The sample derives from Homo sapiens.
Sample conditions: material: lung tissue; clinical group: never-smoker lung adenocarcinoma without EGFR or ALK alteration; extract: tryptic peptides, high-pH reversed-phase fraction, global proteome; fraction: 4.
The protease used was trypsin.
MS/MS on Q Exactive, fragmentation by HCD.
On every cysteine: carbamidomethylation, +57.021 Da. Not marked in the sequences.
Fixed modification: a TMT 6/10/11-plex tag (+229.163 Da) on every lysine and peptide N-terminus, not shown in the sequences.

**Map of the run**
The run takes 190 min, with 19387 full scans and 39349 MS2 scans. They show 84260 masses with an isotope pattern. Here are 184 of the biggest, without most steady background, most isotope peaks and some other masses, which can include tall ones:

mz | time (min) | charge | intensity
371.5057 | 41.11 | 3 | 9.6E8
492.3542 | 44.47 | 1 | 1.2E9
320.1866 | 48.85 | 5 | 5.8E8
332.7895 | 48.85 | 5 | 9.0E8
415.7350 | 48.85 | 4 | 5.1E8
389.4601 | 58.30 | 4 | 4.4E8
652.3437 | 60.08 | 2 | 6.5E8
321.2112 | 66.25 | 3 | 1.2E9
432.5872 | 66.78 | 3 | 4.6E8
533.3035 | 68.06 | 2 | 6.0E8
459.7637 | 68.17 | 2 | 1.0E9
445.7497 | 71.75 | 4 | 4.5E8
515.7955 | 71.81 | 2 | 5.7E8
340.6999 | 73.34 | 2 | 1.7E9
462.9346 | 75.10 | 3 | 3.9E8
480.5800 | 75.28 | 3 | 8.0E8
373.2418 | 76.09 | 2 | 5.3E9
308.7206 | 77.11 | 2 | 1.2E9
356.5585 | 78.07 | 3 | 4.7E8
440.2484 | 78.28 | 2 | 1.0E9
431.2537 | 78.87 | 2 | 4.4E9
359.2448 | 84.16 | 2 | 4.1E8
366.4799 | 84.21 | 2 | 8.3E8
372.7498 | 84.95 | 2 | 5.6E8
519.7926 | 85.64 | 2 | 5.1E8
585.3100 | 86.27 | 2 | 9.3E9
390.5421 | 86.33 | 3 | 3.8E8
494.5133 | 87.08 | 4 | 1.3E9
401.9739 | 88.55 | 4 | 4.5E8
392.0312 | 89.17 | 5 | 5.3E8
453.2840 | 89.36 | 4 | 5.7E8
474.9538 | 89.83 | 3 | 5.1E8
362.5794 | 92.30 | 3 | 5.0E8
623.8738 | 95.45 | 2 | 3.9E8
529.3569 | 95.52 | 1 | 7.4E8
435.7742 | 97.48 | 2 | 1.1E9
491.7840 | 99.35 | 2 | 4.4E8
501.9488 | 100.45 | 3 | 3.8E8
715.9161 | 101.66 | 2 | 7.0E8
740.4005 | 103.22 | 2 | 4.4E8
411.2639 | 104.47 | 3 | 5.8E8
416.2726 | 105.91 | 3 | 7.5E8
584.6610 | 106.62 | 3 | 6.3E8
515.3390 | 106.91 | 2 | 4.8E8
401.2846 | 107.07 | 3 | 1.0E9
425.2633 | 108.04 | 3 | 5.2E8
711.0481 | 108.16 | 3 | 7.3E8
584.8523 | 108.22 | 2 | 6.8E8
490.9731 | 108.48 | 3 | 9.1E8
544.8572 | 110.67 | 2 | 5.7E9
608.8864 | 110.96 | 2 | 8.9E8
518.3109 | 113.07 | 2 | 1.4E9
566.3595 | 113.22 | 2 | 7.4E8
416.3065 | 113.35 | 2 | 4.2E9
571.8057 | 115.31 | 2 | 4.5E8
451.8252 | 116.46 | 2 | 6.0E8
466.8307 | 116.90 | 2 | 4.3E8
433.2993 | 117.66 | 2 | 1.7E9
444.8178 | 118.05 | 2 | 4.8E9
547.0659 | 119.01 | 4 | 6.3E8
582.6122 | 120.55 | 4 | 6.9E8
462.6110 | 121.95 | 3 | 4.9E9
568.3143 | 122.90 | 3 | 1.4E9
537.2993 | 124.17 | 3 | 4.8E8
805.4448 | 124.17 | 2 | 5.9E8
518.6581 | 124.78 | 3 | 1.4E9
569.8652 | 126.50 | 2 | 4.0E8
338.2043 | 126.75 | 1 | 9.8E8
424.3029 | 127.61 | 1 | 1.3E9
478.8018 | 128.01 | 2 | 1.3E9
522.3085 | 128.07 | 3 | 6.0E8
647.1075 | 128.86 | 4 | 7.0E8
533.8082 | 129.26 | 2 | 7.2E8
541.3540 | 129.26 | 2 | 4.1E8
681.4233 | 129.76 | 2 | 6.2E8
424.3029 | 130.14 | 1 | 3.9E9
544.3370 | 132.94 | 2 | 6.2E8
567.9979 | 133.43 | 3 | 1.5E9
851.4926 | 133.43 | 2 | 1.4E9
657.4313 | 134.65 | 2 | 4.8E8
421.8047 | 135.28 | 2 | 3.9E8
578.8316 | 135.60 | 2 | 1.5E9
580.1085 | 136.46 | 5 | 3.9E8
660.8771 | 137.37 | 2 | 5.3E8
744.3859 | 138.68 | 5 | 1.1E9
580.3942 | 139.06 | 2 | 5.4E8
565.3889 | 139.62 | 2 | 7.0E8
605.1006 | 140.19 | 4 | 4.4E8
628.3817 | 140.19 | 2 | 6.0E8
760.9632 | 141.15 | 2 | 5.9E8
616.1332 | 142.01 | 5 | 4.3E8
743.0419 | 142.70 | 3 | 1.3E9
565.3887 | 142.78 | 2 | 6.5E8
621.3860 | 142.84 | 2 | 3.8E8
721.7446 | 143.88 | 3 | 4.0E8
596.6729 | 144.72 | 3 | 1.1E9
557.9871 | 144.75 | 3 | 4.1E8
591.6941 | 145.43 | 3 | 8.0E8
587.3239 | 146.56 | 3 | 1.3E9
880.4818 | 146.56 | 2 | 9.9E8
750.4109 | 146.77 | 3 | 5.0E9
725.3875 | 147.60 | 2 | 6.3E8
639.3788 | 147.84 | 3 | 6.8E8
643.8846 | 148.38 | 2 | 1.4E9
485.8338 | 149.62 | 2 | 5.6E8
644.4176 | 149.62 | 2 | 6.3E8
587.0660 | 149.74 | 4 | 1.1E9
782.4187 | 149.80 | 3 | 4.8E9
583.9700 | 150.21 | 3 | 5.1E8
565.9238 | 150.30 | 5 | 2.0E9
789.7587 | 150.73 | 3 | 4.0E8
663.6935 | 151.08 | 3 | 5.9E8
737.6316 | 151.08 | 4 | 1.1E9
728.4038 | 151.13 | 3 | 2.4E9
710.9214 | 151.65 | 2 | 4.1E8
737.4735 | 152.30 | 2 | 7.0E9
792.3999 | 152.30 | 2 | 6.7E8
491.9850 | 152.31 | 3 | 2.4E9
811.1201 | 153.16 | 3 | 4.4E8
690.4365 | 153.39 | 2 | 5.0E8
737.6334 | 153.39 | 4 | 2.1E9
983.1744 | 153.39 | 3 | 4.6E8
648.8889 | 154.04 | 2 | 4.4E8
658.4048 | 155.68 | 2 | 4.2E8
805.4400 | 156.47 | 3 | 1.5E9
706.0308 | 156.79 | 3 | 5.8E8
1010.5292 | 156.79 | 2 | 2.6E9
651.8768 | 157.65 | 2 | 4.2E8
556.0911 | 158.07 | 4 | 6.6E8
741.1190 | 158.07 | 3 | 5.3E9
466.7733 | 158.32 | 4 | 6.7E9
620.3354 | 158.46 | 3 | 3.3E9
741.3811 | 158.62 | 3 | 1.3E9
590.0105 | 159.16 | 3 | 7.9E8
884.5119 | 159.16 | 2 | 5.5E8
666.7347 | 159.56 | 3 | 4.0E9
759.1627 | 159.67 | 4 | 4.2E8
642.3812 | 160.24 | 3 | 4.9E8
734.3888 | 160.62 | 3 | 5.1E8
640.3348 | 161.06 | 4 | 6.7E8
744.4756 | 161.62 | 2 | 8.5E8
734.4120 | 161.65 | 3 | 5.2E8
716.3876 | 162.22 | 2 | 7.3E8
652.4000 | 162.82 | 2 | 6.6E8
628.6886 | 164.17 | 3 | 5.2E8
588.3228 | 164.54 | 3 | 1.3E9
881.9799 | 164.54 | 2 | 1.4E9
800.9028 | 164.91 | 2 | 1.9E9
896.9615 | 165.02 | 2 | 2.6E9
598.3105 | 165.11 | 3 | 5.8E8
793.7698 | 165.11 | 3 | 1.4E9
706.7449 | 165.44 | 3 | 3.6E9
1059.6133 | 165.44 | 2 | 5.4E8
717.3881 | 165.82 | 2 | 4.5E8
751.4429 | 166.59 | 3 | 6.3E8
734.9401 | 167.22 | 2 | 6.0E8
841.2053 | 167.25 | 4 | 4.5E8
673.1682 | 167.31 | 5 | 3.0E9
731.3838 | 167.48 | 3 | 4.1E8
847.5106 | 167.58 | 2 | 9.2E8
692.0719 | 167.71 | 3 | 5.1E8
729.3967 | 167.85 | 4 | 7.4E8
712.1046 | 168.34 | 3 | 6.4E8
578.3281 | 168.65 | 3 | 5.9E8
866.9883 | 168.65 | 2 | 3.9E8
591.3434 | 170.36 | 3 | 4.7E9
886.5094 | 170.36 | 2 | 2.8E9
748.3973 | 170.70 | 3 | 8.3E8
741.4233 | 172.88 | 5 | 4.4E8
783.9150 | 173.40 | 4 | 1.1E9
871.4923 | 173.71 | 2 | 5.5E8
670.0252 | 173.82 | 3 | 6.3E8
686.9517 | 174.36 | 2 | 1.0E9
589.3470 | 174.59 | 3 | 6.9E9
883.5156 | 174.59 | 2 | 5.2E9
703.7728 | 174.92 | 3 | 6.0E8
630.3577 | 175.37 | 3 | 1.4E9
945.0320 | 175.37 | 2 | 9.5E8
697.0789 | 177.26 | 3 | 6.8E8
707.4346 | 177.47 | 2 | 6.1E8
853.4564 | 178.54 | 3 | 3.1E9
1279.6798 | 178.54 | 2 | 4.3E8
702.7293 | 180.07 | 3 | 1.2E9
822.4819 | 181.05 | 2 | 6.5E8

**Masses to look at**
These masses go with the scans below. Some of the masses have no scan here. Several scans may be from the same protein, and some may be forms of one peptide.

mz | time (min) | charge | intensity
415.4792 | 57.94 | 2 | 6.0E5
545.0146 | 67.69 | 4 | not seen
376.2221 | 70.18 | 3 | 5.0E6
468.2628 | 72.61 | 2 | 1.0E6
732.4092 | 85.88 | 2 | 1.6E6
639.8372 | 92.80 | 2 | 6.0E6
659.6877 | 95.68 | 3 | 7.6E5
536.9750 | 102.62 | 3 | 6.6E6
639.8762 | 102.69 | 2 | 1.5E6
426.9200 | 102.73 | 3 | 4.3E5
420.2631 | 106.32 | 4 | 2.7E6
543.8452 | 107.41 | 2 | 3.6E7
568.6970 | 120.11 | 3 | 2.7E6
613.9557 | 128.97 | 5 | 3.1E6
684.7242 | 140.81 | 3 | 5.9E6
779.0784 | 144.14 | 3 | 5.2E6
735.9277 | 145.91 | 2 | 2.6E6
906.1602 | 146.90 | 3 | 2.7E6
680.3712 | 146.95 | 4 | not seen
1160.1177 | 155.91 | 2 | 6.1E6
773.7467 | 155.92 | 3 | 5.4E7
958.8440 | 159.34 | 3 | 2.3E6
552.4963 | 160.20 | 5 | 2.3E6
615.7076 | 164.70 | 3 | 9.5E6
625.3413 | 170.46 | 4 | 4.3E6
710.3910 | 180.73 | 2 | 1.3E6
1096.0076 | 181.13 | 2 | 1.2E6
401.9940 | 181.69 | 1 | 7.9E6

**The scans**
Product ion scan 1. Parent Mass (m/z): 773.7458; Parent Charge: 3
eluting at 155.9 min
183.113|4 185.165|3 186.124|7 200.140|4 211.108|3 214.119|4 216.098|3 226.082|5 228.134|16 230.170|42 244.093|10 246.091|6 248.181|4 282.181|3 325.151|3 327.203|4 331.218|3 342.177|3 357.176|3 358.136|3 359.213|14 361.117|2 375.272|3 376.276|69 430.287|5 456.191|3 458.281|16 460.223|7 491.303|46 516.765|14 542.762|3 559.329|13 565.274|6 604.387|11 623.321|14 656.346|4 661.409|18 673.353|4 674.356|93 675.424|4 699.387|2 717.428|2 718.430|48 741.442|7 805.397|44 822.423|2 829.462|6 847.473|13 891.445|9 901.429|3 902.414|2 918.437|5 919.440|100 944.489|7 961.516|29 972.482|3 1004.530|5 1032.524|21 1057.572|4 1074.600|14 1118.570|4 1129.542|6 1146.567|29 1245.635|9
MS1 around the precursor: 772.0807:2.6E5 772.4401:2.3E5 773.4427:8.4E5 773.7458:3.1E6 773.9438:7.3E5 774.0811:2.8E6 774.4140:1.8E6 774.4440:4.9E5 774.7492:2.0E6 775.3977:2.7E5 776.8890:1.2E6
Sequences that fit:
* EVTDMNLNVINEGGIDK (99%)
Peak annotations: y1 (376.276) | y2 (491.303) | y3 (604.387) | y4 (661.409) | y5 (718.430) | y6 (847.473) | y7 (961.516) | y8 (1074.600) | b1 (359.213) | b2 (458.281) | b3 (559.329) | b4 (674.356) | b5 (805.397) | b6 (919.440) | b7 (1032.524) | b8 (1146.567) | b9 (1245.635) | y6-18 (829.462) | y7-17 (944.489) | y8-17 (1057.572) | b4-18 (656.346) | b6-18 (901.429) | b6-17 (902.414) | b8-17 (1129.542) | a1 (331.218) | a2 (430.287) | a6 (891.445) | a7 (1004.530) | a8 (1118.570) | NV-28 internal (186.124) | NL-28 internal (200.140) | NV internal (214.119) | NE-28 internal (216.098) | NE-18 internal (226.082) | NL internal (228.134) | NE internal (244.093) | MN internal (246.091) | LNV internal (327.203) | NLN internal (342.177) | INE internal (357.176) | NEGG internal (358.136) | DMN internal (361.117) | cleaved tag (230.170)

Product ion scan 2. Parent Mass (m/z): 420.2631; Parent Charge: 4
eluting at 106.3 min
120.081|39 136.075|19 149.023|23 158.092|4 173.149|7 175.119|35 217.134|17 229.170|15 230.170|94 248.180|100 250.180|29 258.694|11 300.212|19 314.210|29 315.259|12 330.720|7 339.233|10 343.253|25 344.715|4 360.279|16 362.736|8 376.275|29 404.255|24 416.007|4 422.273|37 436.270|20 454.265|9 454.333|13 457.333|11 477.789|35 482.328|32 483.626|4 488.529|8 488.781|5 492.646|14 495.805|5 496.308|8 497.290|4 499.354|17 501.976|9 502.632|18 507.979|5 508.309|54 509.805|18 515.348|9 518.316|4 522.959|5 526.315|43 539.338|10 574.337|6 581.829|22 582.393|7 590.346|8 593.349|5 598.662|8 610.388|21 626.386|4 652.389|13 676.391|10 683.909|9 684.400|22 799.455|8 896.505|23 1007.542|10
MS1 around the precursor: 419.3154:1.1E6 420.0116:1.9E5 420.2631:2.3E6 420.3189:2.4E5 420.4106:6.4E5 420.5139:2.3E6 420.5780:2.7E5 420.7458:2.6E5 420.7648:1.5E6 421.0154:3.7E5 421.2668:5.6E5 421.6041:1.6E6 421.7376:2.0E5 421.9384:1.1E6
Sequences that fit:
* LRQPFFQKR (99%)
Peak annotations: y1 (175.119) | y3^2 (330.720) | y4^2 (404.255) | y5^2 (477.789) | y6^2 (526.315) | y7^2 (590.346) | b1 (343.253) | b2 (499.354) | b2^2 (250.180) | b3^2 (314.210) | b4^2 (362.736) | b5^2 (436.270) | b6^2 (509.805) | b8^3 (501.976) | y1-17 (158.092) | y2-17 (515.348) | y7-17^2 (581.829) | b2-17 (482.328) | b3-17 (610.388) | a1 (315.259) | parent-17^4 (416.007) | immonium F (120.081) | cleaved tag (230.170)

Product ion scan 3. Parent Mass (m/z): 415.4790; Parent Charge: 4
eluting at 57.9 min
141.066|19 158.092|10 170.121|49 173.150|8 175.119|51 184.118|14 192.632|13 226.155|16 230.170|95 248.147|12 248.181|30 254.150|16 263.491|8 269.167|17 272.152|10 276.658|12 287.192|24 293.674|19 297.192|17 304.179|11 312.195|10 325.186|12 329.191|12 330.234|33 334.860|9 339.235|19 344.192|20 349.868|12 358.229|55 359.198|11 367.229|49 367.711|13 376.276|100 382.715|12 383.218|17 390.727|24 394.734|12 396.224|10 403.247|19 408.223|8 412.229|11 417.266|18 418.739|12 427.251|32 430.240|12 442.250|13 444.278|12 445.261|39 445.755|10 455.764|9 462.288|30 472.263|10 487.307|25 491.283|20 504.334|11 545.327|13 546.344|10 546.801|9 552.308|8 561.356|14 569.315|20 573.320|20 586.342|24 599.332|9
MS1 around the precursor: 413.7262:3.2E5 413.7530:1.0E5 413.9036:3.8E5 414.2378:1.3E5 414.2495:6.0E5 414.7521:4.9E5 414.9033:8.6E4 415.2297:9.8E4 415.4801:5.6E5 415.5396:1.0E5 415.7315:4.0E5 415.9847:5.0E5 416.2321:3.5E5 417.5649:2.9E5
Sequences that fit: none found

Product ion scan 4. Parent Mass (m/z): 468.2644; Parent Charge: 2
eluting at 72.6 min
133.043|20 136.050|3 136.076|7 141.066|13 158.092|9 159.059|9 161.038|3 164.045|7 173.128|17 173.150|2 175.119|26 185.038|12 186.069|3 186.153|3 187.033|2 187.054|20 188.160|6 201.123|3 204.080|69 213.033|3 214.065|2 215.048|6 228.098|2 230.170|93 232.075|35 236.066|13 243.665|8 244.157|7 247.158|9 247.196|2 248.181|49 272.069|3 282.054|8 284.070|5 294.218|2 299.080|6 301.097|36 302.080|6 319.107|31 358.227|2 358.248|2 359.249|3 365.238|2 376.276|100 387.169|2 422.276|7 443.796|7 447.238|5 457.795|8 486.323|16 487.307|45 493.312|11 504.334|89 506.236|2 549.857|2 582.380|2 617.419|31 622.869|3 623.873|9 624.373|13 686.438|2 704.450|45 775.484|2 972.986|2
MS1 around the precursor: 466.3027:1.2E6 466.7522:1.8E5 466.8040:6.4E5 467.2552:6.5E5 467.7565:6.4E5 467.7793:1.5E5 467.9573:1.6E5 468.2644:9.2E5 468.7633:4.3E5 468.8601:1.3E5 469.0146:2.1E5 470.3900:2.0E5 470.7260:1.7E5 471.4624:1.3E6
Sequences that fit: no peptide assigned

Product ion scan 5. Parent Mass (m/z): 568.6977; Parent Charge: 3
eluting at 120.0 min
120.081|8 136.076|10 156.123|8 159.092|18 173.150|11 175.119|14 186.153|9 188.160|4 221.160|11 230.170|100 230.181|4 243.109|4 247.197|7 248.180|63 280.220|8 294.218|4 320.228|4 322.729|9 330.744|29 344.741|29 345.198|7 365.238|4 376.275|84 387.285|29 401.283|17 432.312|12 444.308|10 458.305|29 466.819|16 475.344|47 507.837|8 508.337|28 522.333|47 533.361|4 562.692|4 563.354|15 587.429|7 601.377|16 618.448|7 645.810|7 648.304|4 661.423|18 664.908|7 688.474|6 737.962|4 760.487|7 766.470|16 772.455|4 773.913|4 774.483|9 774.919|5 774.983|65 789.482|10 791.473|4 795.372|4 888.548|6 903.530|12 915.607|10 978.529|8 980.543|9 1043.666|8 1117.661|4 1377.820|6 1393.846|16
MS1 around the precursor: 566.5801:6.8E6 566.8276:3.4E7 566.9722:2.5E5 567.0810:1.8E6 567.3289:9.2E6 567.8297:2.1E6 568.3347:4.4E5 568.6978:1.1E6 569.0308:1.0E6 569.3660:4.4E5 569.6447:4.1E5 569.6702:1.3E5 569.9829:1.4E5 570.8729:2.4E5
Sequences that fit:
* KTINQWVK (99%)
Peak annotations: y1 (376.275) | y2 (475.344) | y3 (661.423) | y4 (789.482) | y5 (903.530) | y7 (1117.661) | b1 (587.429) | b1^2 (294.218) | b2 (688.474) | b2^2 (344.741) | b3^2 (401.283) | b4 (915.607) | b4^2 (458.305) | b5 (1043.666) | b5^2 (522.333) | b7^2 (664.908) | y4-17 (772.455) | parent-18^3 (562.692) | immonium W (159.092) | cleaved tag (230.170)

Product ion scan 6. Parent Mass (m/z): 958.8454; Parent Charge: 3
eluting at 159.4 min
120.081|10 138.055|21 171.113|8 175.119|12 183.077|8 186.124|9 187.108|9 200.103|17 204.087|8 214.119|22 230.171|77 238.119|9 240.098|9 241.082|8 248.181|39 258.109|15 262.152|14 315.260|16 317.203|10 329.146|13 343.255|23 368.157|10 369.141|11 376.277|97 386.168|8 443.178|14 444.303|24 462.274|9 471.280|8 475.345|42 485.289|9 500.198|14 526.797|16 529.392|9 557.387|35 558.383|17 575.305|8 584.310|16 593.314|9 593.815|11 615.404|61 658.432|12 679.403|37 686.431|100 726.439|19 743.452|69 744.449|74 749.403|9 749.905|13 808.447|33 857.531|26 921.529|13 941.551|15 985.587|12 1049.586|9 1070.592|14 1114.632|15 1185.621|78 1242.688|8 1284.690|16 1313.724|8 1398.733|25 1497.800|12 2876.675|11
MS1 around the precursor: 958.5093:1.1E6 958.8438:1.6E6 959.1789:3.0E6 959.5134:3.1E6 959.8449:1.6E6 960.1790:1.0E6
Sequences that fit:
* ITLEGPTEDVNVAQEQIEGM(+15.99)VK (99%)
Peak annotations: y1 (376.277) | y2 (475.345) | y4 (679.403) | y5 (808.447) | y6 (921.529) | y7 (1049.586) | b1 (343.255) | b2 (444.303) | b3 (557.387) | b4 (686.431) | b5 (743.452) | b7 (941.551) | b8 (1070.592) | b9 (1185.621) | b10 (1284.690) | b11 (1398.733) | b12 (1497.800) | y3-64 (558.383) | y4-64 (615.404) | y5-64 (744.449) | y6-64 (857.531) | y7-64 (985.587) | y8-64 (1114.632) | y9-64 (1242.688) | y10-64 (1313.724) | a1 (315.260) | a3 (529.392) | a4 (658.432) | VA internal (171.113) | VN-28 internal (186.124) | AQ internal (200.103) | VN internal (214.119) | QE-18 internal (240.098) | QE internal (258.109) | DVN internal (329.146) | QEQ-18 internal (368.157) | QEQ internal (386.168) | PTED internal (443.178) | cleaved tag (230.171)

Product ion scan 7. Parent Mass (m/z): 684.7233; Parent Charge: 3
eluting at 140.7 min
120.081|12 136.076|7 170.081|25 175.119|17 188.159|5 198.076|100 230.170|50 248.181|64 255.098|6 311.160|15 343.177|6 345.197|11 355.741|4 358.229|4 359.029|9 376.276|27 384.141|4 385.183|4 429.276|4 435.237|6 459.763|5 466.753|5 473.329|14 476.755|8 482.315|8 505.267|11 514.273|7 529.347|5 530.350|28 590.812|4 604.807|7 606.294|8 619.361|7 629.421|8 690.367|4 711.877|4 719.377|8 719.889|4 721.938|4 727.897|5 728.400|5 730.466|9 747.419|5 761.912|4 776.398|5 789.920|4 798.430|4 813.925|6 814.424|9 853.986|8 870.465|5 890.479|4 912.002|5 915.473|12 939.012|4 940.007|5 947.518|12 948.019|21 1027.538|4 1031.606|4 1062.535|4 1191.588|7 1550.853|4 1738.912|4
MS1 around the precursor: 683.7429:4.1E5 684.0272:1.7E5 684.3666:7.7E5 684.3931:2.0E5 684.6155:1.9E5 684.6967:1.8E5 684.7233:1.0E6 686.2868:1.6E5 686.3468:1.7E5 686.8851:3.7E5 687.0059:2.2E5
Sequences that fit:
* DSSSLGRFEITVGPK with an M+1 precursor (99%)
Peak annotations: y1 (376.276) | y2 (473.329) | y3 (530.350) | y4 (629.421) | y5 (730.466) | y14^2 (853.986) | b1 (345.197) | b4 (606.294) | b5 (719.377) | b6 (776.398) | b7^2 (466.753) | b9^2 (604.807) | b11^2 (711.877) | b13^2 (789.920) | b7-17 (915.473) | b8-17 (1062.535) | b9-17 (1191.588) | immonium F (120.081) | cleaved tag (230.170)

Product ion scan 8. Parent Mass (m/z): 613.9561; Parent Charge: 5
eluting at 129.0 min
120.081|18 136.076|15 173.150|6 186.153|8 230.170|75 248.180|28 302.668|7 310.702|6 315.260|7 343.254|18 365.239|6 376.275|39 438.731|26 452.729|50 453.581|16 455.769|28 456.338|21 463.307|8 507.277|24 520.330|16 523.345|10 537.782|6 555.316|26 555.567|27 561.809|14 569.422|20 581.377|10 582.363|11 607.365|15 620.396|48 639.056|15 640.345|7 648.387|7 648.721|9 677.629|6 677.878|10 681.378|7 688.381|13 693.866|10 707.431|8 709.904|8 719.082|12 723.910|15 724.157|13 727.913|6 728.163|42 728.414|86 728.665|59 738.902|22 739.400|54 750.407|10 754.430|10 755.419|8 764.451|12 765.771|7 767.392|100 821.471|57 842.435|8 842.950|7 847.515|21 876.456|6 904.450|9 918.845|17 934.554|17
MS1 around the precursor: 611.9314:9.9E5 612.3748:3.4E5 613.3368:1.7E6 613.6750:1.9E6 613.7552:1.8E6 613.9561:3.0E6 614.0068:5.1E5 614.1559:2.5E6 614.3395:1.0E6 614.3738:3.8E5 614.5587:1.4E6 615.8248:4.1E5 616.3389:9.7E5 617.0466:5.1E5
Sequences that fit:
* LLIYDNNKRPSGIPDRFSGSK with an M+1 precursor (95%)
Peak annotations: y1 (376.275) | y2 (463.307) | y3 (520.330) | y4 (607.365) | y5 (754.430) | y6^2 (455.769) | y8^2 (561.809) | y12^2 (738.902) | b1 (343.254) | b2 (456.338) | b3 (569.422) | b5 (847.515) | b13^3 (648.387) | b15^3 (719.082) | y11-18^2 (681.378) | a1 (315.260) | immonium F (120.081) | immonium Y (136.076) | cleaved tag (230.170) | b13^3+i (648.721) | y12^2+i (739.400)

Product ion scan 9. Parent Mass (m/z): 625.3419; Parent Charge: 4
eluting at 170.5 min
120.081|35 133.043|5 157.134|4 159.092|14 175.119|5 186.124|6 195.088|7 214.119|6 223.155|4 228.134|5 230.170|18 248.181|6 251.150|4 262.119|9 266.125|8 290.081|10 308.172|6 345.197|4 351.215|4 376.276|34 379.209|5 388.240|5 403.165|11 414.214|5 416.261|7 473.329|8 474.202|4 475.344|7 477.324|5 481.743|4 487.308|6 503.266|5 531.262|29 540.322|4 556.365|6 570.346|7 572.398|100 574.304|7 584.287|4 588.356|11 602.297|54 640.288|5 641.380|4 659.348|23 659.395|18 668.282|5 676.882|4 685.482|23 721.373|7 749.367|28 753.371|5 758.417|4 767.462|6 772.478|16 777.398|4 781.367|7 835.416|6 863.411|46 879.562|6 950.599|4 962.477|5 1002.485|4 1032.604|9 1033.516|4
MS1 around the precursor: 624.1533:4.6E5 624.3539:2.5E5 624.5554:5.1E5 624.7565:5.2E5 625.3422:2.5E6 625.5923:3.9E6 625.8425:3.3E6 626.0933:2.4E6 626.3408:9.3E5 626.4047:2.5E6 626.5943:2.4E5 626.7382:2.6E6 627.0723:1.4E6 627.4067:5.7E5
Sequences that fit:
* DGEAFNVALCELAGHLPVK (99%)
Peak annotations: y1 (376.276) | y2 (475.344) | y3 (572.398) | y4 (685.482) | y6 (879.562) | y7 (950.599) | y10^2 (676.882) | b1 (345.197) | b3 (531.262) | b4 (602.297) | b5 (749.367) | b6 (863.411) | b7 (962.477) | b8 (1033.516) | y9-17^2 (588.356) | b4-18 (584.287) | a3 (503.266) | a4 (574.304) | a5 (721.373) | a6 (835.416) | NV-28 internal (186.124) | GH internal (195.088) | NV internal (214.119) | HL-28 internal (223.155) | HL internal (251.150) | FN internal (262.119) | AGH internal (266.125) | CE internal (290.081) | GHL internal (308.172) | LAGH internal (379.209) | LCE internal (403.165) | ALCE internal (474.202) | immonium F (120.081) | immonium C(cam) (133.043) | cleaved tag (230.170)

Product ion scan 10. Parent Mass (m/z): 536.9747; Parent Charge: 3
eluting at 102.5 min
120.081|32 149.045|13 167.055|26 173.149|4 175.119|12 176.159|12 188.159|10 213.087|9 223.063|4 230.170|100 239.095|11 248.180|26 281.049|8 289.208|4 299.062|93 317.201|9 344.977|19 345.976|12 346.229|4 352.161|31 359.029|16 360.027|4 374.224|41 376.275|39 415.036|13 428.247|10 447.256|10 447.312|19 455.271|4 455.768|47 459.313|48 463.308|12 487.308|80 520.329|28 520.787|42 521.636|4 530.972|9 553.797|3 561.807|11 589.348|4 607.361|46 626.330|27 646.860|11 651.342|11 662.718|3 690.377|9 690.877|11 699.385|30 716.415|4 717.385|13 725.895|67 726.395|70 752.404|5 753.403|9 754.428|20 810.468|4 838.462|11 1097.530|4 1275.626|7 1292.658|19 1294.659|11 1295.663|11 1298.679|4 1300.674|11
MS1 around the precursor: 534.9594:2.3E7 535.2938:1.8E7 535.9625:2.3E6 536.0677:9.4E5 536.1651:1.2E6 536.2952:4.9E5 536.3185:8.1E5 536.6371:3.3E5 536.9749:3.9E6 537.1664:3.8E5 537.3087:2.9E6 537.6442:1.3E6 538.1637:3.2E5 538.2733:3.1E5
Sequences that fit:
* SGIPDRFSGSK (99%)
Peak annotations: y1 (376.275) | y2 (463.308) | y3 (520.329) | y4 (607.361) | y5 (754.428) | y6^2 (455.768) | y8^2 (561.807) | y10^2 (646.860) | b1 (317.201) | b2 (374.224) | b3 (487.308) | b5 (699.385) | b6^2 (428.247) | y4-18 (589.348) | y6-17^2 (447.256) | b6-17 (838.462) | a1 (289.208) | a2 (346.229) | a3 (459.313) | parent-18^3 (530.972) | immonium F (120.081) | cleaved tag (230.170)

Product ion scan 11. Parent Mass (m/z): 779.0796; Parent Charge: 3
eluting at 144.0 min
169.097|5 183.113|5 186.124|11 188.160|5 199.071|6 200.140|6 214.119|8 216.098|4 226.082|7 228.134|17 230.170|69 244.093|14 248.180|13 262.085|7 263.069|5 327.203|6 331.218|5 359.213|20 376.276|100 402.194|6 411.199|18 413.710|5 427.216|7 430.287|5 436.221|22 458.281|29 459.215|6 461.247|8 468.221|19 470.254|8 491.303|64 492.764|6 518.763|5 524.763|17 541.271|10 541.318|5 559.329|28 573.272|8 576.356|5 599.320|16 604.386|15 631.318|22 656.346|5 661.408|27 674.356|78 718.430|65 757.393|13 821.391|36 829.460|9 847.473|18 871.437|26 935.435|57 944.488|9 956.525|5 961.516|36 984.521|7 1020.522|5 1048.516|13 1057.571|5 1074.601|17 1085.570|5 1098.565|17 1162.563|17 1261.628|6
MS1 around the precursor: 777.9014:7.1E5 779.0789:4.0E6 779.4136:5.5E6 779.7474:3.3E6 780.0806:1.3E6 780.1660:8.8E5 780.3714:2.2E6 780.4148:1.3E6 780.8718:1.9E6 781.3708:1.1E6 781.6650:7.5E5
Compared with scan 1, this peptide measures about 16.00 Da heavier. Recurring here: that scan's y1, y2, y3, y4, y5, y6, y7 and y8. Shifted by that mass: scan 1's b5 to 821.391, b6 to 935.435, b7 to 1048.516, b8 to 1162.563, b9 to 1261.628.
Sequences that fit:
* EVTDM(+15.99)NLNVINEGGIDK (99%)
Peak annotations: y1 (376.276) | y2 (491.303) | y3 (604.386) | y4 (661.408) | y5 (718.430) | y6 (847.473) | y7 (961.516) | y8 (1074.601) | b1 (359.213) | b2 (458.281) | b3 (559.329) | b4 (674.356) | b5 (821.391) | b6 (935.435) | b7 (1048.516) | b8 (1162.563) | b9 (1261.628) | y6-18 (829.460) | y7-17 (944.488) | y8-17 (1057.571) | b3-18 (541.318) | b4-18 (656.346) | b5-64 (757.393) | b6-64 (871.437) | b7-64 (984.521) | b8-64 (1098.565) | a1 (331.218) | a2 (430.287) | a7 (1020.522) | NV-28 internal (186.124) | NL-28 internal (200.140) | NV internal (214.119) | NE-28 internal (216.098) | NE-18 internal (226.082) | NL internal (228.134) | NE internal (244.093) | M(+15.99)N internal (262.085) | DM(+15.99) internal (263.069) | LNV internal (327.203) | cleaved tag (230.170)

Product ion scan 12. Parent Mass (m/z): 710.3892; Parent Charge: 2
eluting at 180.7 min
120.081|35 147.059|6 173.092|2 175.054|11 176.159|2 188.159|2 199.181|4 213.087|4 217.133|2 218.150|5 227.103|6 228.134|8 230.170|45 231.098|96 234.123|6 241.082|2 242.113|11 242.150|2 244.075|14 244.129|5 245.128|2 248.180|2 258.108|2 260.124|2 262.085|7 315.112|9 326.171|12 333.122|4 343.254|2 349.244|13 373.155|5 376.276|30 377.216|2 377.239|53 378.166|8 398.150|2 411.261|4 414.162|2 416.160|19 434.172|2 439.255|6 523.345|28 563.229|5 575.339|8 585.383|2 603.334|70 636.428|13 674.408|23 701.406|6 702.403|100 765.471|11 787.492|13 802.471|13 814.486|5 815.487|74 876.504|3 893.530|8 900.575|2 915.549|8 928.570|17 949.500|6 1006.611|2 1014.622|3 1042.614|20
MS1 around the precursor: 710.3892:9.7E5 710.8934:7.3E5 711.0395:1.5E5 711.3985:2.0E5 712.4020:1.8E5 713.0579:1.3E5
Sequences that fit:
* FPEVIINFPD (99%)
Peak annotations: y2 (231.098) | y3 (378.166) | b1 (377.239) | b3 (603.334) | b4 (702.403) | b5 (815.487) | b6 (928.570) | b7 (1042.614) | y2-18 (213.087) | a1 (349.244) | a3 (575.339) | a4 (674.408) | a5 (787.492) | a6 (900.575) | a7 (1014.622) | FP-28 internal (217.133) | PE internal (227.103) | IN internal (228.134) | FP internal (245.128) | PEV internal (326.171) | PEVI internal (439.255) | immonium F (120.081) | cleaved tag (230.170)

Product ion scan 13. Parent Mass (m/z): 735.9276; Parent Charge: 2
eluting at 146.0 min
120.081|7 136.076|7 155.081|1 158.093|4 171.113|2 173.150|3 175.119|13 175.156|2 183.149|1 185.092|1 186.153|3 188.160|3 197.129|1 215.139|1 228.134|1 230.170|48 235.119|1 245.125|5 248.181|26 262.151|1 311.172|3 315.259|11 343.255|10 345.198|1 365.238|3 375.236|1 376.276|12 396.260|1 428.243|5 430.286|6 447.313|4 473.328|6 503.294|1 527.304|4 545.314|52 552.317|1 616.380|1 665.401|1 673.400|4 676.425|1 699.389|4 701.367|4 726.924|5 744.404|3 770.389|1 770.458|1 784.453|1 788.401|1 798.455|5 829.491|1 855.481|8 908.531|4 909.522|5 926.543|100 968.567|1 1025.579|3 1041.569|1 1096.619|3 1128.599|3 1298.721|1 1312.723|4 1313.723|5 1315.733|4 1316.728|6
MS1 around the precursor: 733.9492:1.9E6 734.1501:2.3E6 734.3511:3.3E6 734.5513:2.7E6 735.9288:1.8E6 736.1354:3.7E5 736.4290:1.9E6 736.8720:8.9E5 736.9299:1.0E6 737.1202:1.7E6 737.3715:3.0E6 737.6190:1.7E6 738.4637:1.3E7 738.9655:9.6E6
Sequences that fit:
* LSDPGVGLGALSR (99%)
Peak annotations: y1 (175.119) | y2 (262.151) | y3 (375.236) | y5 (503.294) | y6 (616.380) | y7 (673.400) | y9 (829.491) | y10 (926.543) | y11 (1041.569) | y12 (1128.599) | b1 (343.255) | b2 (430.286) | b3 (545.314) | b5 (699.389) | b6 (798.455) | b7 (855.481) | b8 (968.567) | b9 (1025.579) | b10 (1096.619) | y1-17 (158.093) | y2-17 (245.125) | y10-18 (908.531) | y10-17 (909.522) | b3-18 (527.304) | a1 (315.259) | a6 (770.458) | parent-18^2 (726.924) | PG internal (155.081) | GL internal (171.113) | GLG internal (228.134) | PGVG internal (311.172) | cleaved tag (230.170)

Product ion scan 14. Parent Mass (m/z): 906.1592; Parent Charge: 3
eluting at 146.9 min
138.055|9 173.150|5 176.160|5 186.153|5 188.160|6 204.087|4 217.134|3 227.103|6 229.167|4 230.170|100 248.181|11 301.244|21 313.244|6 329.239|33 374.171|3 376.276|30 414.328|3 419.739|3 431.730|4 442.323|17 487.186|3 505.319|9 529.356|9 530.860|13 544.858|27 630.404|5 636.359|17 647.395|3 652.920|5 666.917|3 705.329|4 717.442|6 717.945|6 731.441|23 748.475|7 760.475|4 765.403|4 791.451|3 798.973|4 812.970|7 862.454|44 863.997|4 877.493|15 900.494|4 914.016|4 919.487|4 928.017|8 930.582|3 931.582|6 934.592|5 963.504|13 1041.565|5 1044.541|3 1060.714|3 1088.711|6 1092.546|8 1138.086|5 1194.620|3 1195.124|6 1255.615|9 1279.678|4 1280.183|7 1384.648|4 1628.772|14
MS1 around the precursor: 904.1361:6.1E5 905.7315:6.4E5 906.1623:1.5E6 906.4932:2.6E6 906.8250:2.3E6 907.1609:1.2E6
Sequences that fit:
* VLSTTKPFEYETPEMEK (99%)
Peak annotations: y1 (376.276) | y2 (505.319) | y3 (636.359) | y4 (765.403) | y5 (862.454) | y5^2 (431.730) | y6 (963.504) | y7 (1092.546) | y8 (1255.615) | y9 (1384.648) | y11 (1628.772) | y15^2 (1138.086) | y16^2 (1194.620) | b1 (329.239) | b2 (442.323) | b3 (529.356) | b4 (630.404) | b6 (1088.711) | b6^2 (544.858) | b8^2 (666.917) | b10^2 (812.970) | b11^2 (877.493) | b12^2 (928.017) | a1 (301.244) | a2 (414.328) | a6 (1060.714) | parent-17^3 (900.494) | PE internal (227.103) | PFE internal (374.171) | PEME internal (487.186) | STTK internal (647.395) | cleaved tag (230.170) | y16^2+i (1195.124)

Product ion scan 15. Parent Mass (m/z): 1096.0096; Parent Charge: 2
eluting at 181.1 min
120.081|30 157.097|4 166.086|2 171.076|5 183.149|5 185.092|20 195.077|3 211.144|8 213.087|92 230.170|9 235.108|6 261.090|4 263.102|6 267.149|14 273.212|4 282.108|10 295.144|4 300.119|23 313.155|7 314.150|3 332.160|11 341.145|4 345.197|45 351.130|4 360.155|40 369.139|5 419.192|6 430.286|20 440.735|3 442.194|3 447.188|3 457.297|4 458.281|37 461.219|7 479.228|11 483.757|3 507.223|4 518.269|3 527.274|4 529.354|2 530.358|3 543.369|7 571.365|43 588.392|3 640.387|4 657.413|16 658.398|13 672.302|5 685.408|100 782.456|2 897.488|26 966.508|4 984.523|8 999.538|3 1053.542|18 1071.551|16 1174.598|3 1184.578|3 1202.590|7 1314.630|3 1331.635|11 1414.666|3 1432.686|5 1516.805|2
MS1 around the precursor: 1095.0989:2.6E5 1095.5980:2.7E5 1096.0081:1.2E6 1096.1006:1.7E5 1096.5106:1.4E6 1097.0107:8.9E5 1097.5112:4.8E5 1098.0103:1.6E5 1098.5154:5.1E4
Sequences that fit:
* DILNPDSSMETSPDFFF (99%)
Peak annotations: y1 (166.086) | y2 (313.155) | y5 (672.302) | b1 (345.197) | b2 (458.281) | b3 (571.365) | b4 (685.408) | b5 (782.456) | b6 (897.488) | b7 (984.523) | b8 (1071.551) | b9 (1202.590) | b10 (1331.635) | b11 (1432.686) | y2-18 (295.144) | b7-18 (966.508) | b8-18 (1053.542) | b9-18 (1184.578) | b11-18 (1414.666) | a2 (430.286) | a3 (543.369) | a4 (657.413) | a9 (1174.598) | SP-28 internal (157.097) | SP internal (185.092) | PD internal (213.087) | DF-28 internal (235.108) | ME internal (261.090) | DF internal (263.102) | PDS-18 internal (282.108) | PDS internal (300.119) | PDF internal (360.155) | SPDF internal (447.188) | PDFF internal (507.223) | immonium F (120.081) | cleaved tag (230.170)

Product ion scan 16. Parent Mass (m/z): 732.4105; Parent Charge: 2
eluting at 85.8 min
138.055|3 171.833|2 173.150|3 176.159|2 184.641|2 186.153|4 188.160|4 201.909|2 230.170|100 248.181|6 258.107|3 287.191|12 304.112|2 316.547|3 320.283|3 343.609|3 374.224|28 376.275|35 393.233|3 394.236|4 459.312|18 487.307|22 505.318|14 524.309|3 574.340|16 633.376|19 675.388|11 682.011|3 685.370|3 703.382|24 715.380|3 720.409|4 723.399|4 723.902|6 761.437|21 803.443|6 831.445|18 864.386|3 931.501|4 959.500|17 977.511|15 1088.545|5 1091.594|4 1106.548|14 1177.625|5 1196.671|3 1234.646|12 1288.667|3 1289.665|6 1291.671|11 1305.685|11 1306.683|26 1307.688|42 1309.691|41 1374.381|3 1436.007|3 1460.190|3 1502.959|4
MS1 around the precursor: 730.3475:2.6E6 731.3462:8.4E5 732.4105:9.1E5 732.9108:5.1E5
Sequences that fit:
* GSLSEQQEK (99%)
Peak annotations: y1 (376.275) | y2 (505.318) | y3 (633.376) | y4 (761.437) | y6 (977.511) | y8 (1177.625) | b1 (287.191) | b2 (374.224) | b3 (487.307) | b4 (574.340) | b5 (703.382) | b6 (831.445) | b7 (959.500) | b8 (1088.545) | b5-18 (685.370) | a3 (459.312) | a5 (675.388) | a6 (803.443) | a7 (931.501) | parent-18^2 (723.399) | parent-17^2 (723.902) | EQ internal (258.107) | cleaved tag (230.170)

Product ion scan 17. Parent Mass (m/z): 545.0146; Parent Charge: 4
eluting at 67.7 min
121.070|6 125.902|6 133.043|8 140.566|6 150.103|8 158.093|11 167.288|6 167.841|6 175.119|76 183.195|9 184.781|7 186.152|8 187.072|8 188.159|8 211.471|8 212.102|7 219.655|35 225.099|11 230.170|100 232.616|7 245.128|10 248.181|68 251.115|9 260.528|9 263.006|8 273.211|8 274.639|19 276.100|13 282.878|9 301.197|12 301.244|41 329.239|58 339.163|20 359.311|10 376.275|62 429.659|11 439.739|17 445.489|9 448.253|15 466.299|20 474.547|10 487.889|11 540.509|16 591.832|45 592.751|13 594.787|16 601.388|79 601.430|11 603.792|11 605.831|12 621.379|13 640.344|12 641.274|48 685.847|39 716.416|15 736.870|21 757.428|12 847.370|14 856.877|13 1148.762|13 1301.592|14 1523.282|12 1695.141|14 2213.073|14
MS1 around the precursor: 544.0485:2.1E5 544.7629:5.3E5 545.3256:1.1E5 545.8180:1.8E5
Sequences that fit:
* VHSGERPFACEECGRR with an M+1 precursor (99%)
Peak annotations: y1 (175.119) | y4^2 (274.639) | y5^2 (339.163) | y9^2 (592.751) | y10^2 (641.274) | b1 (329.239) | b2 (466.299) | b6^2 (448.253) | b9^2 (605.831) | b10^2 (685.847) | y1-17 (158.093) | y14-17^2 (847.370) | b6-17^2 (439.739) | a1 (301.244) | parent-17^4 (540.509) | immonium C(cam) (133.043) | cleaved tag (230.170)

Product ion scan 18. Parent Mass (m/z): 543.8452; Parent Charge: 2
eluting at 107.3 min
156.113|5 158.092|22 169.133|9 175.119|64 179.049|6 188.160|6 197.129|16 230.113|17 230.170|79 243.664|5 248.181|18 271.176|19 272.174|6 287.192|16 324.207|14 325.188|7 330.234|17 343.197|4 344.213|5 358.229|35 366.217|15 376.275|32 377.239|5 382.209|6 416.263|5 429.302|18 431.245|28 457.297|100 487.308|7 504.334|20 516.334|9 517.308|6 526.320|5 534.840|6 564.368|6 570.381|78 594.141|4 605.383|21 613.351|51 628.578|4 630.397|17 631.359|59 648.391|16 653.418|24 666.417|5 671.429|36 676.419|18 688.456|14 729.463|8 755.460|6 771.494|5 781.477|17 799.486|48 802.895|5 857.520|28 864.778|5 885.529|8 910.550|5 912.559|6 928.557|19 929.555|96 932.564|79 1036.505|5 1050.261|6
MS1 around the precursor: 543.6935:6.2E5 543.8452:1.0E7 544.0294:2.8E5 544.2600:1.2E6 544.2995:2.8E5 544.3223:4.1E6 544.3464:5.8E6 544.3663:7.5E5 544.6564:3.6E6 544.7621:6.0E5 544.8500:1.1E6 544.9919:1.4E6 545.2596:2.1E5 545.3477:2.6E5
Sequences that fit:
* GAVITQIR (99%)
Peak annotations: y1 (175.119) | y3 (416.263) | y4 (517.308) | y5 (630.397) | y6 (729.463) | b1 (287.192) | b2 (358.229) | b3 (457.297) | b4 (570.381) | b5 (671.429) | b6 (799.486) | y1-17 (158.092) | y2-17 (271.176) | b5-18 (653.418) | b6-18 (781.477) | a2 (330.234) | a3 (429.302) | a6 (771.494) | parent-18^2 (534.840) | TQ internal (230.113) | ITQ-18 internal (325.188) | ITQ internal (343.197) | cleaved tag (230.170)

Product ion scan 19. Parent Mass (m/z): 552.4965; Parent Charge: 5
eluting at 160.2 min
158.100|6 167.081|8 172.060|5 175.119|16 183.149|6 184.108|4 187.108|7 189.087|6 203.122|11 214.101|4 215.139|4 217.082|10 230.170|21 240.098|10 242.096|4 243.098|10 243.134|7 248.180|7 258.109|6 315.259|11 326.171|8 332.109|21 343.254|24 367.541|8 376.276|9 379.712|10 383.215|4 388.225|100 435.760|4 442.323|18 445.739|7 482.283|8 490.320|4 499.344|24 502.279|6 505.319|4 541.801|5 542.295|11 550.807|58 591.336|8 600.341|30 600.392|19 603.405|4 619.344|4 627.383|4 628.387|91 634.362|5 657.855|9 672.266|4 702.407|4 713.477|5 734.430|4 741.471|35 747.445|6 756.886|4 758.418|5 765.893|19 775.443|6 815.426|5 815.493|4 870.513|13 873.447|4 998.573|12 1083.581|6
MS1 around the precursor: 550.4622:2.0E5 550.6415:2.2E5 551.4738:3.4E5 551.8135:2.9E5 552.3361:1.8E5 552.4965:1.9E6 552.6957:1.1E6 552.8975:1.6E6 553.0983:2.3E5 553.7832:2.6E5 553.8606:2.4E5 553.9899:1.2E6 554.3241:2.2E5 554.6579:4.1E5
Sequences that fit:
* IVGELEQMVSEDVPLDHRVHAR (99%)
Peak annotations: y1 (175.119) | y3 (383.215) | y4 (482.283) | y6 (775.443) | y6^2 (388.225) | y7^2 (445.739) | y8^2 (502.279) | y9^2 (550.807) | y9^3 (367.541) | y10^2 (600.341) | y11^2 (657.855) | y13^2 (765.893) | y14^2 (815.426) | b1 (343.254) | b2 (442.323) | b3 (499.344) | b4 (628.387) | b5 (741.471) | b6 (870.513) | b7 (998.573) | y6-17 (758.418) | y6-17^2 (379.712) | y7-17 (873.447) | y9-17 (1083.581) | y9-18^2 (541.801) | y9-17^2 (542.295) | y10-18^2 (591.336) | y13-18^2 (756.886) | a1 (315.259) | a4 (600.392) | a5 (713.477) | VS internal (187.108) | SE-28 internal (189.087) | EL-28 internal (215.139) | SE internal (217.082) | EQ-18 internal (240.098) | EL internal (243.134) | EQ internal (258.109) | PLD internal (326.171) | SED internal (332.109) | cleaved tag (230.170)

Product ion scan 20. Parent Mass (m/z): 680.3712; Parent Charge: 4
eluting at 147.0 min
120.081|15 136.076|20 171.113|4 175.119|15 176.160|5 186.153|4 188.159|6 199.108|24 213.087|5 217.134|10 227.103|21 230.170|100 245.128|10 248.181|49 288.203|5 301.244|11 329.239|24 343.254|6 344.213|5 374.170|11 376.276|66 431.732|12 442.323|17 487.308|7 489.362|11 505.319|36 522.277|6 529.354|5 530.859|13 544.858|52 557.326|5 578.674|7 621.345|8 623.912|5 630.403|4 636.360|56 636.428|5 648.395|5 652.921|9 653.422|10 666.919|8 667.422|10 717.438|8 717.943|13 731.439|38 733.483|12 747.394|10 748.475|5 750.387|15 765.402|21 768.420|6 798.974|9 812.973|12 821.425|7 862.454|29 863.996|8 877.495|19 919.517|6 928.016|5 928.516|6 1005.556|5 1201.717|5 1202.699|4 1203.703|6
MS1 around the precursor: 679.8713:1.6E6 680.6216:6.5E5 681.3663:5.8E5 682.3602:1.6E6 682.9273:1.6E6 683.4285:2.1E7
Sequences that fit:
* VLSTTKPFEYETPEMEK with an M+2 precursor (90%)
Peak annotations: y1 (376.276) | y2 (505.319) | y3 (636.360) | y4 (765.402) | y5 (862.454) | y5^2 (431.732) | b1 (329.239) | b2 (442.323) | b3 (529.354) | b4 (630.403) | b6^2 (544.858) | b8^2 (666.919) | b10^2 (812.973) | b11^2 (877.495) | b12^2 (928.016) | y2-18 (487.308) | y4-18 (747.394) | a1 (301.244) | TP-28 internal (171.113) | TP internal (199.108) | PF-28 internal (217.134) | PE internal (227.103) | PF internal (245.128) | PFE internal (374.170) | immonium F (120.081) | immonium Y (136.076) | cleaved tag (230.170) | b8^2+i (667.422) | b12^2+i (928.516)

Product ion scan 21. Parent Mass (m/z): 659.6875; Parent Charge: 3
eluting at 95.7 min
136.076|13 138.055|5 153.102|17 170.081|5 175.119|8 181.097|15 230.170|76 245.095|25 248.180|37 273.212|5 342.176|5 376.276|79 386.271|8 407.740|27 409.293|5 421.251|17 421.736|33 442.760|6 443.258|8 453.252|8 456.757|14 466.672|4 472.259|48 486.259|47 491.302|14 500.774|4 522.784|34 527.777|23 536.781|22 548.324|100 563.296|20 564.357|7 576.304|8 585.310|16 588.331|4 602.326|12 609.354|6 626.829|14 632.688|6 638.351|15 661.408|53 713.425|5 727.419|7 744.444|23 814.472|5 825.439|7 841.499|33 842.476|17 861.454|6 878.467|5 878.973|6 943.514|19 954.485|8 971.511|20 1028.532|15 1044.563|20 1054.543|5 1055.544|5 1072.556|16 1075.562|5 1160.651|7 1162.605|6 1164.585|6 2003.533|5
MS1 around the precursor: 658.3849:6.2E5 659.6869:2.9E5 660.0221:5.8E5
Sequences that fit:
* RVGNGEETPM(+15.99)IGDK (99%)
Peak annotations: y1 (376.276) | y2 (491.302) | y3 (548.324) | y4 (661.408) | y6^2 (453.252) | b1 (386.271) | b5 (713.425) | b6 (842.476) | b6^2 (421.736) | b7 (971.511) | b7^2 (486.259) | b8 (1072.556) | b8^2 (536.781) | b9^2 (585.310) | y5-64 (744.444) | y6-64 (841.499) | y6-64^2 (421.251) | b6-17 (825.439) | b7-17 (954.485) | b8-18 (1054.543) | b8-18^2 (527.777) | b9-18^2 (576.304) | a6 (814.472) | a7 (943.514) | a8 (1044.563) | parent-64^3 (638.351) | PM(+15.99) internal (245.095) | cleaved tag (230.170) | b8-18+i (1055.544)

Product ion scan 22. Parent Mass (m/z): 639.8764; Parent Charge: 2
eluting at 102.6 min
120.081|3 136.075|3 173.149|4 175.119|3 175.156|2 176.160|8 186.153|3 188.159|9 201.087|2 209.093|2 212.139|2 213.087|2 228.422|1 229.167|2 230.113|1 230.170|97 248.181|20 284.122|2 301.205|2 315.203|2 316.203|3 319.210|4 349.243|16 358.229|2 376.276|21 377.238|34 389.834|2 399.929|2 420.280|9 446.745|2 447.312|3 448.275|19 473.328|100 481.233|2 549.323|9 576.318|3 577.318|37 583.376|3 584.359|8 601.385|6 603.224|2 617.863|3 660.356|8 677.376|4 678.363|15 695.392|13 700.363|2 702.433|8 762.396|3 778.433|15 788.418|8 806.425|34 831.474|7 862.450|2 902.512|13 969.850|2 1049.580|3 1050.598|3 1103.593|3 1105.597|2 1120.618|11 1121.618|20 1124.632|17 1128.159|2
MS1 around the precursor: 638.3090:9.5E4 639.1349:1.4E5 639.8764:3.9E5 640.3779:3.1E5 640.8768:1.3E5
Sequences that fit:
* FAETQPK (99%)
Peak annotations: y1 (376.276) | y2 (473.328) | y3 (601.385) | y4 (702.433) | y5 (831.474) | y6 (902.512) | b1 (377.238) | b2 (448.275) | b3 (577.318) | b4 (678.363) | b5 (806.425) | y3-18 (583.376) | y3-17 (584.359) | b4-18 (660.356) | b5-18 (788.418) | a1 (349.243) | a2 (420.280) | a3 (549.323) | a5 (778.433) | AE internal (201.087) | TQ internal (230.113) | immonium F (120.081) | cleaved tag (230.170)

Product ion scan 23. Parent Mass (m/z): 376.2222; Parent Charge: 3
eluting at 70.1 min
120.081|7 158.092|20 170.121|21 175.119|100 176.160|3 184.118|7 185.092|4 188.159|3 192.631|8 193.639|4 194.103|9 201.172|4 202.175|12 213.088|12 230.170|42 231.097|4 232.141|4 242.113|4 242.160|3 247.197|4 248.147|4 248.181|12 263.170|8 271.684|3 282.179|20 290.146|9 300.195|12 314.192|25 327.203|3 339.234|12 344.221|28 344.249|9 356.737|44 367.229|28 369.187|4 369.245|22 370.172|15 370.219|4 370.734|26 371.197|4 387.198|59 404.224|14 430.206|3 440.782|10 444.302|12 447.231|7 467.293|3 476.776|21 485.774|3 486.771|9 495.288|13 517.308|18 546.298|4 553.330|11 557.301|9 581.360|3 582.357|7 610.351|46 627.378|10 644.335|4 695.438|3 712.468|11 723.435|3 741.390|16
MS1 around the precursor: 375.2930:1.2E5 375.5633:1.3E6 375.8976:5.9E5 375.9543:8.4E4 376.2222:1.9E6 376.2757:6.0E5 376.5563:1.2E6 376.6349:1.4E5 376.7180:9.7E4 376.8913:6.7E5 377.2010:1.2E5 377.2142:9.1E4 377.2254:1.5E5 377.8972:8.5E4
Sequences that fit:
* RPSGIPDR (99%)
Peak annotations: y1 (175.119) | y2 (290.146) | y3 (387.198) | y3^2 (194.103) | y5 (557.301) | y6 (644.335) | y7 (741.390) | y7^2 (371.197) | b1^2 (193.639) | b4 (627.378) | b4^2 (314.192) | b5^2 (370.734) | b7^2 (476.776) | y1-17 (158.092) | y3-18 (369.187) | y3-17 (370.172) | b3-17 (553.330) | b4-17 (610.351) | b5-17 (723.435) | parent-18^3 (370.219) | PS internal (185.092) | PD internal (213.088) | PSG internal (242.113) | cleaved tag (230.170)

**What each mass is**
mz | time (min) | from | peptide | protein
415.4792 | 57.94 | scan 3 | no label | -
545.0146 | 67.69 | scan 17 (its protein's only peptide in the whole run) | VHSGERPFACEECGRR with an M+1 precursor | REPIN1 (rests on one peptide)
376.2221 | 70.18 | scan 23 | RPSGIPDR | IGLV1-51 (or a close relative)
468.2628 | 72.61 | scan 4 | no label | -
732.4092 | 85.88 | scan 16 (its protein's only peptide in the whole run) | GSLSEQQEK | BICD2 (rests on one peptide)
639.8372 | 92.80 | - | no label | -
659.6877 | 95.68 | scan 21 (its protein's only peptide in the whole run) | RVGNGEETPM(+15.99)IGDK | FKBP5 (rests on one peptide)
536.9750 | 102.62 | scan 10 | SGIPDRFSGSK | IGLV1-51
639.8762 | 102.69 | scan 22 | FAETQPK | EEF1G
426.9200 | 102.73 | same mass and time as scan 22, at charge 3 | FAETQPK | EEF1G
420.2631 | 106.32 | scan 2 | LRQPFFQKR | SET (or a close relative)
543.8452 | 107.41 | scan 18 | GAVITQIR | HDLBP
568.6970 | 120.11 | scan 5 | KTINQWVK | SERPINB1
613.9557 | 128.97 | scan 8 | LLIYDNNKRPSGIPDRFSGSK with an M+1 precursor | IGLV1-51
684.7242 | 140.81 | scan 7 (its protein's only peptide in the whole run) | DSSSLGRFEITVGPK with an M+1 precursor | AP3M2 (rests on one peptide)
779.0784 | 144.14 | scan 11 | EVTDM(+15.99)NLNVINEGGIDK | NIBAN2
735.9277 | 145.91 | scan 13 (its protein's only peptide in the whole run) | LSDPGVGLGALSR | TYK2 (rests on one peptide)
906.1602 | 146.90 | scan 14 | VLSTTKPFEYETPEMEK | IFI16
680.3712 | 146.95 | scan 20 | VLSTTKPFEYETPEMEK with an M+2 precursor | IFI16
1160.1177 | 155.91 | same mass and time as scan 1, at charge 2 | EVTDMNLNVINEGGIDK | NIBAN2
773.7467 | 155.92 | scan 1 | EVTDMNLNVINEGGIDK | NIBAN2
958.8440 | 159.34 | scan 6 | ITLEGPTEDVNVAQEQIEGM(+15.99)VK | HDLBP
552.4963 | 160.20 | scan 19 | IVGELEQMVSEDVPLDHRVHAR | HDLBP
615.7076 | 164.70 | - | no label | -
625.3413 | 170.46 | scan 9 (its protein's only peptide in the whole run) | DGEAFNVALCELAGHLPVK | GDPGP1 (rests on one peptide)
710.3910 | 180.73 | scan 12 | FPEVIINFPD | HDLBP
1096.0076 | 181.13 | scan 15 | DILNPDSSMETSPDFFF | IFI16
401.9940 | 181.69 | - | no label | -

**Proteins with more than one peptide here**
- Scans 6, 12, 18 and 19: 4 peptides of Vigilin (HDLBP, Q00341). These scans cover residues 408-429, 537-546, 1072-1079 and 1120-1141 of its 1268 residues.
- Scans 8, 10 and 23: 3 peptides of Immunoglobulin lambda variable 1-51 (IGLV1-51, P01701). These scans cover residues 66-86 of its 117 residues. 1 of the peptides could also come from a close relative.
- Scans 14, 15 and 20: 2 peptides of Gamma-interferon-inducible protein 16 (IFI16, Q16666). These scans cover residues 209-225 and 769-785 of its 785 residues.